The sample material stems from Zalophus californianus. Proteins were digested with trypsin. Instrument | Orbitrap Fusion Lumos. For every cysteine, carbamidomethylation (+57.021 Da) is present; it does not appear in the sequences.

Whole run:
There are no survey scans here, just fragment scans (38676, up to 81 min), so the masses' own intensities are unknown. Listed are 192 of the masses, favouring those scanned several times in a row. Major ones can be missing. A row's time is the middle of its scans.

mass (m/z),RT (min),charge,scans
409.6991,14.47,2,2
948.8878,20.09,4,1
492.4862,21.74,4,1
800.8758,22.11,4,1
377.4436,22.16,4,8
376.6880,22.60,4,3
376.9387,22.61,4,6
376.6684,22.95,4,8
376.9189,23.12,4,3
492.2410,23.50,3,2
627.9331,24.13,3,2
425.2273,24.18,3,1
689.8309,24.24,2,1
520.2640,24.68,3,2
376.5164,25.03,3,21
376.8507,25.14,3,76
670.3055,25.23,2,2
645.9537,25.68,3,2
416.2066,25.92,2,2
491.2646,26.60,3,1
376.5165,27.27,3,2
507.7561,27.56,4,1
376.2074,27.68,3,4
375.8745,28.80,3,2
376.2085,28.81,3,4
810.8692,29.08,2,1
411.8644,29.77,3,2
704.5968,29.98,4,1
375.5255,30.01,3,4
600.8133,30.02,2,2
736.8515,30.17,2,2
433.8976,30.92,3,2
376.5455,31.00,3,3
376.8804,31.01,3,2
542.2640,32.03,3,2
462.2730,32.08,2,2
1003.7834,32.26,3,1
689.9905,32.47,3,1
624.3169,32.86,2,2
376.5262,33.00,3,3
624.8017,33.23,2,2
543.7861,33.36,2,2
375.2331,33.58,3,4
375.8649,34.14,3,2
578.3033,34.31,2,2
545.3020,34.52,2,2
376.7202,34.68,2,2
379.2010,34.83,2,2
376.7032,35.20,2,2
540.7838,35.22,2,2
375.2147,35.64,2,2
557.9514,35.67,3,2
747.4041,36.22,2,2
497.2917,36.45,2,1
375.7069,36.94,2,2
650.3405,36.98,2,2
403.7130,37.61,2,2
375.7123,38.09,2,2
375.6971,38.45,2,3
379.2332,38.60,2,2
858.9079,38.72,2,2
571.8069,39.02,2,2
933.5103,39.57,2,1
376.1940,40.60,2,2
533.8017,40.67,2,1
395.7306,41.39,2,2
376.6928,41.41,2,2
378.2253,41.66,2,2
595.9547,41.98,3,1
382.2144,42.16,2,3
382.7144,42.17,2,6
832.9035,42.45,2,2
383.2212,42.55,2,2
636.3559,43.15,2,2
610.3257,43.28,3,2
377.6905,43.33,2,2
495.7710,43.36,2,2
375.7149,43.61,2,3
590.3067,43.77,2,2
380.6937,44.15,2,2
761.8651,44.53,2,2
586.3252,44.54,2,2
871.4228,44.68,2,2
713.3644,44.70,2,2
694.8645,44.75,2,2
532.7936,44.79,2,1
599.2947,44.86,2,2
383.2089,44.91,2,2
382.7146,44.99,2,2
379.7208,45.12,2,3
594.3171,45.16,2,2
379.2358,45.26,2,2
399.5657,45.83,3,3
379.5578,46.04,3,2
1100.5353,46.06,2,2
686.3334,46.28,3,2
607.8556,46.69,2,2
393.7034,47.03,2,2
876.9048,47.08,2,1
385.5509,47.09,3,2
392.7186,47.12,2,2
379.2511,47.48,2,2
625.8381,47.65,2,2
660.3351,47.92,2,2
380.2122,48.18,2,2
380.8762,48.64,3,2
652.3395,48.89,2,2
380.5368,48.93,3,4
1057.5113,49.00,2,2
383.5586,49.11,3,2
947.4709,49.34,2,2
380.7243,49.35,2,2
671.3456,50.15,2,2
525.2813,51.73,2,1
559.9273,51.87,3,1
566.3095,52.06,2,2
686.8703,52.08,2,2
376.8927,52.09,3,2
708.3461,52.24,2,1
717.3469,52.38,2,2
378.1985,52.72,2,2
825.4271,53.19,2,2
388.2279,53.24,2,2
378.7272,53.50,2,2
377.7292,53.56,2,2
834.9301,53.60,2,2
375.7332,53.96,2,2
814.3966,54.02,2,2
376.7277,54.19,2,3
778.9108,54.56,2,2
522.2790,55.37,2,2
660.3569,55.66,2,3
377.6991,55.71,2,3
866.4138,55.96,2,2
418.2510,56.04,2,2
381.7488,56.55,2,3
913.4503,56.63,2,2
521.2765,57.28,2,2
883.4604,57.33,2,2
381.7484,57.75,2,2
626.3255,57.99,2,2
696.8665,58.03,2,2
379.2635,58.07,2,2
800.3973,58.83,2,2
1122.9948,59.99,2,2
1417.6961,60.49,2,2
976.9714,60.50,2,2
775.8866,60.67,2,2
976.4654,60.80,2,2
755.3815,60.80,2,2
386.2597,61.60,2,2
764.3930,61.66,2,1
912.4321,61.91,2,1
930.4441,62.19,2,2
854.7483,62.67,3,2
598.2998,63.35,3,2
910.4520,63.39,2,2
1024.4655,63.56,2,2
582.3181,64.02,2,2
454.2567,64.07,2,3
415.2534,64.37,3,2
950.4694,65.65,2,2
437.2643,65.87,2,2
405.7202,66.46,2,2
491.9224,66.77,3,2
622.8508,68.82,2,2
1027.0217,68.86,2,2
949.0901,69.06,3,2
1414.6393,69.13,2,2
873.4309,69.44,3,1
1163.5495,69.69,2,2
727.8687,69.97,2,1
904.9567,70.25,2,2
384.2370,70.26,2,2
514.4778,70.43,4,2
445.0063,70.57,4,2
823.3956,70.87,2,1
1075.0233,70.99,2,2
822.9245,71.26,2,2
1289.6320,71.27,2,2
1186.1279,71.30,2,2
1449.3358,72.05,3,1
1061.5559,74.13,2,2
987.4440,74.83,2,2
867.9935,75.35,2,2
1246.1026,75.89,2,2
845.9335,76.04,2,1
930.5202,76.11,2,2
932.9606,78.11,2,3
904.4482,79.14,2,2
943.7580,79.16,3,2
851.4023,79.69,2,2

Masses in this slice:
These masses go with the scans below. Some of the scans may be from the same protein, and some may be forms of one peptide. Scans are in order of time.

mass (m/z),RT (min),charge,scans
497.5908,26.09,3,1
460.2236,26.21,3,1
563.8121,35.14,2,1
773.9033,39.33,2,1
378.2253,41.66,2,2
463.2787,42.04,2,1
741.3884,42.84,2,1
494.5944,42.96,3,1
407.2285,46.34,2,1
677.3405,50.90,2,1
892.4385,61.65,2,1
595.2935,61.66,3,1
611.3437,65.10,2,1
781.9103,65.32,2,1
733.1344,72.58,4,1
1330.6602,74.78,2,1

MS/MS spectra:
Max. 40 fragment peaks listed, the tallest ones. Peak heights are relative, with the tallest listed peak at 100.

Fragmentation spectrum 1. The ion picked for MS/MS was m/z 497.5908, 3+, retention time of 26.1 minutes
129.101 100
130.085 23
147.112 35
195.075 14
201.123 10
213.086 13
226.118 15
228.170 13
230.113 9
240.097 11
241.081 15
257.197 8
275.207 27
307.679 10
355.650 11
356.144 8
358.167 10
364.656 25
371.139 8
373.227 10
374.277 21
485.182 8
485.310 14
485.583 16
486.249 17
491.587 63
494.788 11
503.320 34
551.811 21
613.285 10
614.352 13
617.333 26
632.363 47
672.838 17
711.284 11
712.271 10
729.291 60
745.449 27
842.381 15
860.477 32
Best hit: QEMNKDLEEVKK
Reliability: 99%
Protein: Apolipoprotein A-I (APOA1, A0A6J2BWZ3)
Labelled peaks: {"y1-H2O": 129.101, "y1-NH3": 130.085, "y1": 147.112, "VK internal": 228.170, "a2": 230.113, "b2-H2O": 240.097, "b2-NH3": 241.081, "y2-H2O": 257.197, "y2": 275.207, "y5-H2O^2": 307.679, "b6-H2O^2": 364.656, "b3-H2O": 371.139, "y6^2": 373.227, "y3": 374.277, "b4-H2O": 485.182, "y4-H2O": 485.310, "parent-H2O^3": 491.587, "y8^2": 494.788, "y4": 503.320, "y9^2": 551.811, "b5-H2O": 613.285, "y5-H2O": 614.352, "y10^2": 617.333, "y5": 632.363, "b11^2": 672.838, "b6-NH3": 729.291, "y6": 745.449, "b7-NH3": 842.381, "y7": 860.477}

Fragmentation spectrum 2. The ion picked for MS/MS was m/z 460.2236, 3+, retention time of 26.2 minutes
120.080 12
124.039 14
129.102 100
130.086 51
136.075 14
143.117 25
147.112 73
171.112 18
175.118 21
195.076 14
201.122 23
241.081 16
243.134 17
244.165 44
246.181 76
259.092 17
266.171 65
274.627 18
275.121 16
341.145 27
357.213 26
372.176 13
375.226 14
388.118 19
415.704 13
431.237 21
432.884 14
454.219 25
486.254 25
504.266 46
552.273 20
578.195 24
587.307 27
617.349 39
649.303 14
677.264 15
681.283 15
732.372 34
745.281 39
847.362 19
Best hit: QEM[Oxidation]NKDLEEVK
Reliability: 99%
Protein: Apolipoprotein A-I (APOA1, A0A6J2BWZ3)
Labelled peaks: {"y1-H2O": 129.102, "y1-NH3": 130.086, "y1": 147.112, "b2-NH3": 241.081, "LE internal": 243.134, "y2": 246.181, "EE internal": 259.092, "b3-CH4SO": 341.145, "y3-H2O": 357.213, "LEE internal": 372.176, "y3": 375.226, "b3-NH3": 388.118, "parent-H2O^3": 454.219, "y4-H2O": 486.254, "y4": 504.266, "y9-H2O^2": 552.273, "y5": 617.349, "y6": 732.372, "b6-NH3": 745.281}

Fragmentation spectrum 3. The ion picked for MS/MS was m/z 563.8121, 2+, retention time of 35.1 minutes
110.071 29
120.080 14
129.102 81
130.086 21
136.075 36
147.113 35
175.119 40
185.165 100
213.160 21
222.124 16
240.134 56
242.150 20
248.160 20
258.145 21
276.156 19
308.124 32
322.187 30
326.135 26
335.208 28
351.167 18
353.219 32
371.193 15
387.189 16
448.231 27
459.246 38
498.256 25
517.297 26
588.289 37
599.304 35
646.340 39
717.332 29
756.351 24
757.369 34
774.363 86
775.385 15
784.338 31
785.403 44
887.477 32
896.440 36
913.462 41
Best hit: [Gln->pyro-Glu]-QKLQELQEK
Reliability: 99%
Protein: Apolipoprotein A-I (APOA1, A0A6J2BWZ3)
Labelled peaks: {"y1-H2O": 129.102, "y1-NH3": 130.086, "y1": 147.113, "b2-H2O": 222.124, "b2": 240.134, "y2-H2O": 258.145, "y2": 276.156, "b3-H2O": 335.208, "b3": 353.219, "LQE internal": 371.193, "y3-NH3": 387.189, "y4": 517.297, "y5": 646.340, "y6-NH3": 757.369, "y7": 887.477}
Probably co-isolated: VIQSVTSYTK/2 at m/z 563.31, with b2 213.160, y2 248.160, y4 498.256, y5 599.304, y7 785.403, y8 913.462

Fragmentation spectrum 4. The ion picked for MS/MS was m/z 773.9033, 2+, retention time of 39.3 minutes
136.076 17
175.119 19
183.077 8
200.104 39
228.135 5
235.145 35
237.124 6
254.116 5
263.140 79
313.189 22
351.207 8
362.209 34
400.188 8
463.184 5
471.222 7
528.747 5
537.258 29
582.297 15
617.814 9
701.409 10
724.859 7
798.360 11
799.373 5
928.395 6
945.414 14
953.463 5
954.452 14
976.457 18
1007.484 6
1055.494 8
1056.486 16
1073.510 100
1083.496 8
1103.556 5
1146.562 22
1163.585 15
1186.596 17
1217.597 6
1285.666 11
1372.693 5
Best hit: AQLAPYSDQLRER
Reliability: 90%
Protein: Apolipoprotein A-I (APOA1, A0A6J2BWZ3)
Labelled peaks: {"imm Y": 136.076, "y1": 175.119, "b2-NH3": 183.077, "b2": 200.104, "b3": 313.189, "PYSD internal": 463.184, "y9^2": 582.297, "y10^2": 617.814, "y5": 701.409, "y9-NH3": 1146.562, "y9": 1163.585, "y10-NH3": 1217.597, "b12": 1372.693}

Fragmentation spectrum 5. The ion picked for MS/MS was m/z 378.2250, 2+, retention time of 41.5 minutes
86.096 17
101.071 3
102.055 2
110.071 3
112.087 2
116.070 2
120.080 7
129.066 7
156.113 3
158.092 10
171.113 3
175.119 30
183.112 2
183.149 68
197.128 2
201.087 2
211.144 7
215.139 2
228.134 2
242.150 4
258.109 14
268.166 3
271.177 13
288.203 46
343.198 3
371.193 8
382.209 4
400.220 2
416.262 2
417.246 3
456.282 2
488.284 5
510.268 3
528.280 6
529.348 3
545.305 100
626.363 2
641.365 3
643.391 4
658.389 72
Best hit: PLGAELR
Reliability: 99%
Protein: Apolipoprotein A-I (APOA1, A0A6J2BWZ3)
Labelled peaks: {"imm L/I": 86.096, "GA-CO internal": 101.071, "imm E": 102.055, "imm R-NH3": 112.087, "GA internal": 129.066, "y1-NH3": 158.092, "LG internal": 171.113, "y1": 175.119, "a2": 183.149, "AE internal": 201.087, "b2": 211.144, "LGA internal": 242.150, "GAE internal": 258.109, "b3": 268.166, "y2-NH3": 271.177, "y2": 288.203, "LGAE internal": 371.193, "y3-NH3": 400.220, "y3": 417.246, "y4": 488.284, "y5-NH3": 528.280, "y5": 545.305, "y6-NH3": 641.365, "y6": 658.389}

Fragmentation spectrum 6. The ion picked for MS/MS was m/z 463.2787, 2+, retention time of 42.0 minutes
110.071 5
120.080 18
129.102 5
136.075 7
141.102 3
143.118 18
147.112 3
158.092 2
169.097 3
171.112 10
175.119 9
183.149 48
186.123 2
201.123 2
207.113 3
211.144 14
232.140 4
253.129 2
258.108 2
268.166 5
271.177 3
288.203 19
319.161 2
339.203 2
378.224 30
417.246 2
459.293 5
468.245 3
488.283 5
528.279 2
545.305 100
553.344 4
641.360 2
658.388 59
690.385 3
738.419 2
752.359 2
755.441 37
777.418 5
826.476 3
Compared with scan 5, the neutral mass is about 170.11 Da heavier. Shared peaks include scan 5's y1, y2, y3, y4, y5 and y6.
Best hit: VAPLGAELR
Reliability: 99%
Protein: Apolipoprotein A-I (APOA1, A0A6J2BWZ3)
Labelled peaks: {"AP-CO internal": 141.102, "a2": 143.118, "y1-NH3": 158.092, "AP internal": 169.097, "b2": 171.112, "y1": 175.119, "PL-CO internal": 183.149, "PL internal": 211.144, "GAE internal": 258.108, "b3": 268.166, "y2-NH3": 271.177, "y2": 288.203, "APLG internal": 339.203, "y7^2": 378.224, "y3": 417.246, "PLGAE internal": 468.245, "y4": 488.283, "y5-NH3": 528.279, "y5": 545.305, "y6-NH3": 641.360, "y6": 658.388, "y7-NH3": 738.419, "y7": 755.441, "y8": 826.476}

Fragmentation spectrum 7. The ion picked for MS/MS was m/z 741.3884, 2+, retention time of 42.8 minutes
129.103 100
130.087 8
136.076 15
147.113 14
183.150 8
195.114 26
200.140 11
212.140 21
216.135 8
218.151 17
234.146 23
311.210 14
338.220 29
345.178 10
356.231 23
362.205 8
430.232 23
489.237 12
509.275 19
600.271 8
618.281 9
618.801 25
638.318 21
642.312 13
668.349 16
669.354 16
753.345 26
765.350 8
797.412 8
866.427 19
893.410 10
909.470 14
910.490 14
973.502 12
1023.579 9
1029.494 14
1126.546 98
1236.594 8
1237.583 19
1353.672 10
Best hit: KVQPYLDEFQSK
Reliability: 99%
Protein: Apolipoprotein A-I (APOA1, A0A6J2BWZ3)
Labelled peaks: {"y1-H2O": 129.103, "y1-NH3": 130.087, "imm Y": 136.076, "y1": 147.113, "y2-H2O": 216.135, "y2": 234.146, "b3-H2O": 338.220, "y3-NH3": 345.178, "b3": 356.231, "y3": 362.205, "PYLD internal": 489.237, "y4": 509.275, "PYLDE internal": 618.281, "y10-H2O^2": 618.801, "y5": 638.318, "y6": 753.345, "PYLDEF internal": 765.350, "y7": 866.427, "b8": 973.502, "y8": 1029.494, "y9": 1126.546, "y10-H2O": 1236.594, "y10-NH3": 1237.583, "y11": 1353.672}

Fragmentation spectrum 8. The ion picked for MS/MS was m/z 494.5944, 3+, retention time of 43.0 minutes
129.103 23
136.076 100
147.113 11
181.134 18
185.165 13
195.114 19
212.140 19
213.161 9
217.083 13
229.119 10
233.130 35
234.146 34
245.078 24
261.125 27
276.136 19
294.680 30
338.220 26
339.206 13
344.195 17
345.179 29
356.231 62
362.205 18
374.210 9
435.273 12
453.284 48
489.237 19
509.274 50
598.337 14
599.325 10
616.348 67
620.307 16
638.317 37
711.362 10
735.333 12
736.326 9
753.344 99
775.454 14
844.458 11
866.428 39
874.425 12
The same neutral mass as scan 7, in a different charge state and at about the same time. Shared peaks include scan 7's b3, y1, y2, y3, y4, y5, y6 and y7.
Best hit: KVQPYLDEFQSK
Reliability: 99%
Protein: Apolipoprotein A-I (APOA1, A0A6J2BWZ3)
Labelled peaks: {"y1-H2O": 129.103, "imm Y": 136.076, "y1": 147.113, "DE-CO internal": 217.083, "LD internal": 229.119, "PY-CO internal": 233.130, "y2": 234.146, "DE internal": 245.078, "PY internal": 261.125, "FQ internal": 276.136, "b3-H2O": 338.220, "b3-NH3": 339.206, "y3-H2O": 344.195, "y3-NH3": 345.179, "b3": 356.231, "y3": 362.205, "PYL internal": 374.210, "b4-H2O": 435.273, "b4": 453.284, "PYLD internal": 489.237, "y4": 509.274, "b5-H2O": 598.337, "b5-NH3": 599.325, "b5": 616.348, "y5-H2O": 620.307, "y5": 638.317, "y6-H2O": 735.333, "y6": 753.344, "b7": 844.458, "y7": 866.428}

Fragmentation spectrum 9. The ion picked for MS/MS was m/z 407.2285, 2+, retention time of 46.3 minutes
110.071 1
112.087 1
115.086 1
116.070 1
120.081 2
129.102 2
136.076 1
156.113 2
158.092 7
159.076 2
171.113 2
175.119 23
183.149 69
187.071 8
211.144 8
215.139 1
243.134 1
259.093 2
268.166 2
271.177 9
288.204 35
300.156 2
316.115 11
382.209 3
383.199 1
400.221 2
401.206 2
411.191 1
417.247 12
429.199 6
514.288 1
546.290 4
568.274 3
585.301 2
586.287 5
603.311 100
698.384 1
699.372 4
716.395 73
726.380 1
Best hit: PLGEELR
Reliability: 99%
Protein: Apolipoprotein A-I (APOA1, A0A6J2BWZ3)
Labelled peaks: {"imm R-NH3": 112.087, "y1-NH3": 158.092, "GE-CO internal": 159.076, "LG internal": 171.113, "y1": 175.119, "a2": 183.149, "GE internal": 187.071, "b2": 211.144, "EL-CO internal": 215.139, "EL internal": 243.134, "EE internal": 259.093, "b3": 268.166, "y2-NH3": 271.177, "y2": 288.204, "LGE internal": 300.156, "GEE internal": 316.115, "y3-NH3": 400.221, "y3": 417.247, "LGEE internal": 429.199, "y4": 546.290, "y5-H2O": 585.301, "y5-NH3": 586.287, "y5": 603.311, "y6-H2O": 698.384, "y6-NH3": 699.372, "y6": 716.395}

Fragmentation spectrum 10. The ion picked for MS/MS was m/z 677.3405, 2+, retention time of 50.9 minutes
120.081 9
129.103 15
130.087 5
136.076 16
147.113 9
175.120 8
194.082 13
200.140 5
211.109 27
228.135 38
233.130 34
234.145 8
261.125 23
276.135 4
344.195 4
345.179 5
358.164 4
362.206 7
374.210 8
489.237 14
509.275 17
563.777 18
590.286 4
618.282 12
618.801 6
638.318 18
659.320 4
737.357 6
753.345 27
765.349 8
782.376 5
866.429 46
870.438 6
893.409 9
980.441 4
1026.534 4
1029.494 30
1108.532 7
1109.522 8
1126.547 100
Relative to scan 8, this peptide measures about 128.09 Da lighter. The peaks in common include that scan's y1, y2, y3, y4, y5, y6 and y7. Moved by the same mass: that scan's b3 to 228.135 (b2 here).
Best hit: VQPYLDEFQSK
Reliability: 99%
Protein: Apolipoprotein A-I (APOA1, A0A6J2BWZ3)
Labelled peaks: {"imm F": 120.081, "y1-H2O": 129.103, "y1-NH3": 130.087, "imm Y": 136.076, "y1": 147.113, "a2": 200.140, "b2-NH3": 211.109, "b2": 228.135, "PY-CO internal": 233.130, "y2": 234.145, "PY internal": 261.125, "FQ internal": 276.135, "y3-H2O": 344.195, "y3-NH3": 345.179, "LDE internal": 358.164, "y3": 362.206, "PYL internal": 374.210, "PYLD internal": 489.237, "y4": 509.275, "y9^2": 563.777, "PYLDE internal": 618.282, "y10-H2O^2": 618.801, "y5": 638.318, "y6": 753.345, "PYLDEF internal": 765.349, "y7": 866.429, "y8": 1029.494, "y9-H2O": 1108.532, "y9-NH3": 1109.522, "y9": 1126.547}

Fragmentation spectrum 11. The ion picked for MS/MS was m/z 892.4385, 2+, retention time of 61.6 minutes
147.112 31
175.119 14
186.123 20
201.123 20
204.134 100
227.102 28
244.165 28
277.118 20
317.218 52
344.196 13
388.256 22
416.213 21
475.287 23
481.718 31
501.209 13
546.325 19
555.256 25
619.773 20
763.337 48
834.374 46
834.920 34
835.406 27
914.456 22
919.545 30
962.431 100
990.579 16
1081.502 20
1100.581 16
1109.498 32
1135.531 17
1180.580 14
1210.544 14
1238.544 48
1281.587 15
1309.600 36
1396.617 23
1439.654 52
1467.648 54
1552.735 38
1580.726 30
Best hit: DGGRDYVAQFEASALGK
Reliability: 99%
Protein: Apolipoprotein A-I (APOA1, A0A6J2BWZ3)
Labelled peaks: {"y1": 147.112, "y2-H2O": 186.123, "y2": 204.134, "FE internal": 277.118, "y3": 317.218, "y4": 388.256, "y5": 475.287, "b9^2": 481.718, "b5": 501.209, "y6": 546.325, "b10^2": 555.256, "b11^2": 619.773, "b7": 763.337, "b8": 834.374, "y16^2": 834.920, "b9": 962.431, "a10": 1081.502, "b10": 1109.498, "a11": 1210.544, "b11": 1238.544, "b13": 1396.617, "a14": 1439.654, "b14": 1467.648, "a15": 1552.735, "b15": 1580.726}

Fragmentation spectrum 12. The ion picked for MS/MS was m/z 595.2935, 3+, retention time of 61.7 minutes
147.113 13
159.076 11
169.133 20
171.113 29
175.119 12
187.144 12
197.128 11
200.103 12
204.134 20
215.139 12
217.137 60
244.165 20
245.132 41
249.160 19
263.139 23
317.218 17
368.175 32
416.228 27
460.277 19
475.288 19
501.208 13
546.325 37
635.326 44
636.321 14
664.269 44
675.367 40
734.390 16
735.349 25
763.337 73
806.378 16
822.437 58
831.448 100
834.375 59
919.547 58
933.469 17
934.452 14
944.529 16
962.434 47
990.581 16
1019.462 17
The same neutral mass as scan 11, in a different charge state and at about the same time. The peaks in common include scan 11's b7, b8, b9, y1, y2, y3, y5 and y6.
Best hit: DGGRDYVAQFEASALGK
Reliability: 99%
Protein: Apolipoprotein A-I (APOA1, A0A6J2BWZ3)
Labelled peaks: {"y1": 147.113, "AS internal": 159.076, "VA internal": 171.113, "AQ internal": 200.103, "y2": 204.134, "YV internal": 263.139, "y3": 317.218, "y5": 475.288, "b5": 501.208, "y6": 546.325, "b6": 664.269, "y7": 675.367, "b7": 763.337, "a8": 806.378, "y8": 822.437, "b8": 834.375, "y9-NH3": 933.469, "b9": 962.434}

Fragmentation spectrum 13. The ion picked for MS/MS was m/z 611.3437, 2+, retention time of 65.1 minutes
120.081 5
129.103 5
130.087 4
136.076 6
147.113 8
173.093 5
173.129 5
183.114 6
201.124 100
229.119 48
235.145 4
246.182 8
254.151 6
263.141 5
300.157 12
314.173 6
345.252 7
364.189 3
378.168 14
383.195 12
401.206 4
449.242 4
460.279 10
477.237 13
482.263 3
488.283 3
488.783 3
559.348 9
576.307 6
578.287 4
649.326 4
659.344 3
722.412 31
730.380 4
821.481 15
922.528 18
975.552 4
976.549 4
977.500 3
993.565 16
Best hit: DLATVYVDVVK
Reliability: 99%
Protein: Apolipoprotein A-I (APOA1, A0A6J2BWZ3)
Labelled peaks: {"y1-H2O": 129.103, "y1-NH3": 130.087, "imm Y": 136.076, "y1": 147.113, "AT internal": 173.093, "a2": 201.124, "b2": 229.119, "VY-CO internal": 235.145, "y2": 246.182, "VY internal": 263.141, "b3": 300.157, "VDV internal": 314.173, "y3": 345.252, "TVY internal": 364.189, "YVD internal": 378.168, "b4-H2O": 383.195, "b4": 401.206, "y4": 460.279, "VYVD internal": 477.237, "b5-H2O": 482.263, "y9-H2O^2": 488.283, "y9-H2O^2 13C": 488.783, "y5": 559.348, "y6": 722.412, "y7": 821.481, "y8": 922.528, "y9-H2O": 975.552, "y9-H2O 13C": 976.549, "y9": 993.565}

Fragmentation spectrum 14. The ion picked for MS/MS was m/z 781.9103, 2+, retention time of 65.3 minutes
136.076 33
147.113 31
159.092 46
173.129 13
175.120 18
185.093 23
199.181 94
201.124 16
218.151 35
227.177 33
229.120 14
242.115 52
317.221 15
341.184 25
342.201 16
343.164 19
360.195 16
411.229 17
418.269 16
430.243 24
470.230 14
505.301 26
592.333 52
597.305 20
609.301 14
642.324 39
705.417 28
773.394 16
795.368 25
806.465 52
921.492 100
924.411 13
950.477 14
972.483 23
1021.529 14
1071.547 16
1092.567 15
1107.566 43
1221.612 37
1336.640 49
Best hit: LLDNWDTLSSTVAK
Reliability: 99%
Protein: Apolipoprotein A-I (APOA1, A0A6J2BWZ3)
Labelled peaks: {"y1": 147.113, "imm W": 159.092, "a2": 199.181, "y2-NH3": 201.124, "y2": 218.151, "b2": 227.177, "LD internal": 229.120, "y3": 317.221, "b3": 342.201, "LDN internal": 343.164, "y4": 418.269, "y5": 505.301, "y6": 592.333, "b5": 642.324, "y7": 705.417, "parent-NH3^2": 773.394, "y8": 806.465, "y9": 921.492, "y10": 1107.566, "y11": 1221.612, "y12": 1336.640}

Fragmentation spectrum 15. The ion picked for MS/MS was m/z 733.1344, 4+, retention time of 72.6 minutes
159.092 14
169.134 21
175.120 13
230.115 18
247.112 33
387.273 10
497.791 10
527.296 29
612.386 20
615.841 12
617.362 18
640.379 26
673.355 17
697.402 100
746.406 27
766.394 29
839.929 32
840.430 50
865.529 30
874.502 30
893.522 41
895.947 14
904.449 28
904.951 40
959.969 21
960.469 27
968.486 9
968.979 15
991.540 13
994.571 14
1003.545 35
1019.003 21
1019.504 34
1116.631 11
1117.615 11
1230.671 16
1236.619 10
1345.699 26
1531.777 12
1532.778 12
Best hit: LREQIGPVTQEFWDNLEKETEVLR
Reliability: 99%
Protein: Apolipoprotein A-I (APOA1, A0A6J2BWZ3)
Labelled peaks: {"imm W": 159.092, "y1": 175.120, "TQ internal": 230.115, "y3": 387.273, "b9^2": 497.791, "b4": 527.296, "a5": 612.386, "y10^2": 615.841, "y5": 617.362, "b5": 640.379, "y11^2": 673.355, "b6": 697.402, "y6": 746.406, "y12^2": 766.394, "y13^2": 839.929, "y13^2 13C": 840.430, "a8": 865.529, "y7": 874.502, "b8": 893.522, "y14^2": 904.449, "y14^2 13C": 904.951, "y15-NH3^2": 959.969, "y15-NH3^2 13C": 960.469, "y15^2": 968.486, "y15^2 13C": 968.979, "b9": 994.571, "y8": 1003.545, "y16^2": 1019.003, "b17-H2O^2": 1019.504, "y9": 1116.631, "y10": 1230.671, "y11": 1345.699, "y12": 1531.777, "y12 13C": 1532.778}

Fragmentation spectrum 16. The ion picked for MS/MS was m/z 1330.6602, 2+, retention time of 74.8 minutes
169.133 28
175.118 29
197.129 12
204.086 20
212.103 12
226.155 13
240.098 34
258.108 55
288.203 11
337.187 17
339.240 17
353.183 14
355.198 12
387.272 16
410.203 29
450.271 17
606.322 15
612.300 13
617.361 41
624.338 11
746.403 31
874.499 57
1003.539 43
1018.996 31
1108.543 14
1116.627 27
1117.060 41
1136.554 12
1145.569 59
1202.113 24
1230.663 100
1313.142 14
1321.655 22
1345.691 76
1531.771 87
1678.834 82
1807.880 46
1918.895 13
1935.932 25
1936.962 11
Against scan 15, this peptide measures about 269.20 Da lighter. Recurring here: that scan's y6, y7, y8, y9, y10, y11, y12 and y16^2.
Best hit: EQIGPVTQEFWDNLEKETEVLR
Reliability: 90%
Protein: Apolipoprotein A-I (APOA1, A0A6J2BWZ3)
Labelled peaks: {"PV-CO internal": 169.133, "y1": 175.118, "PV internal": 197.129, "b2-H2O": 240.098, "b2": 258.108, "y2": 288.203, "b3-H2O": 353.183, "GPVT internal": 355.198, "y3": 387.272, "b4-H2O": 410.203, "b6-H2O": 606.322, "y5": 617.361, "b6": 624.338, "y6": 746.403, "y7": 874.499, "y8": 1003.539, "y16^2": 1018.996, "y18-NH3^2": 1108.543, "y9": 1116.627, "y18^2": 1117.060, "y19-H2O^2": 1136.554, "y19^2": 1145.569, "y20^2": 1202.113, "y10": 1230.663, "parent-H2O^2": 1321.655, "y11": 1345.691, "y12": 1531.771, "y13": 1678.834, "y14": 1807.880, "y15": 1935.932}

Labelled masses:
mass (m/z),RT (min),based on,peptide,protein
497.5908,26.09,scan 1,QEMNKDLEEVKK,APOA1
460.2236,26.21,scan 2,QEM[Oxidation]NKDLEEVK,APOA1
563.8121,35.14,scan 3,[Gln->pyro-Glu]-QKLQELQEK,APOA1
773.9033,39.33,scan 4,AQLAPYSDQLRER,APOA1
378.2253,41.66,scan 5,PLGAELR,APOA1
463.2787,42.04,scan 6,VAPLGAELR,APOA1
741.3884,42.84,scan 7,KVQPYLDEFQSK,APOA1
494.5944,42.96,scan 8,KVQPYLDEFQSK,APOA1
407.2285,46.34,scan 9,PLGEELR,APOA1
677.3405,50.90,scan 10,VQPYLDEFQSK,APOA1
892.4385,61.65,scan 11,DGGRDYVAQFEASALGK,APOA1
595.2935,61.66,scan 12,DGGRDYVAQFEASALGK,APOA1
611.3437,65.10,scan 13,DLATVYVDVVK,APOA1
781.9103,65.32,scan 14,LLDNWDTLSSTVAK,APOA1
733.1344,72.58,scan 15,LREQIGPVTQEFWDNLEKETEVLR,APOA1
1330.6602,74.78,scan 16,EQIGPVTQEFWDNLEKETEVLR,APOA1

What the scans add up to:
- Scans 1, 2, 3, 4, 5, 6, 7, 8, 9, 10, 11, 12, 13, 14, 15 and 16: 14 peptides of Apolipoprotein A-I (APOA1, A0A6J2BWZ3). These scans cover residues 36-63, 69-130, 142-150, 155-163, 166-172 and 184-196 of its 266 residues.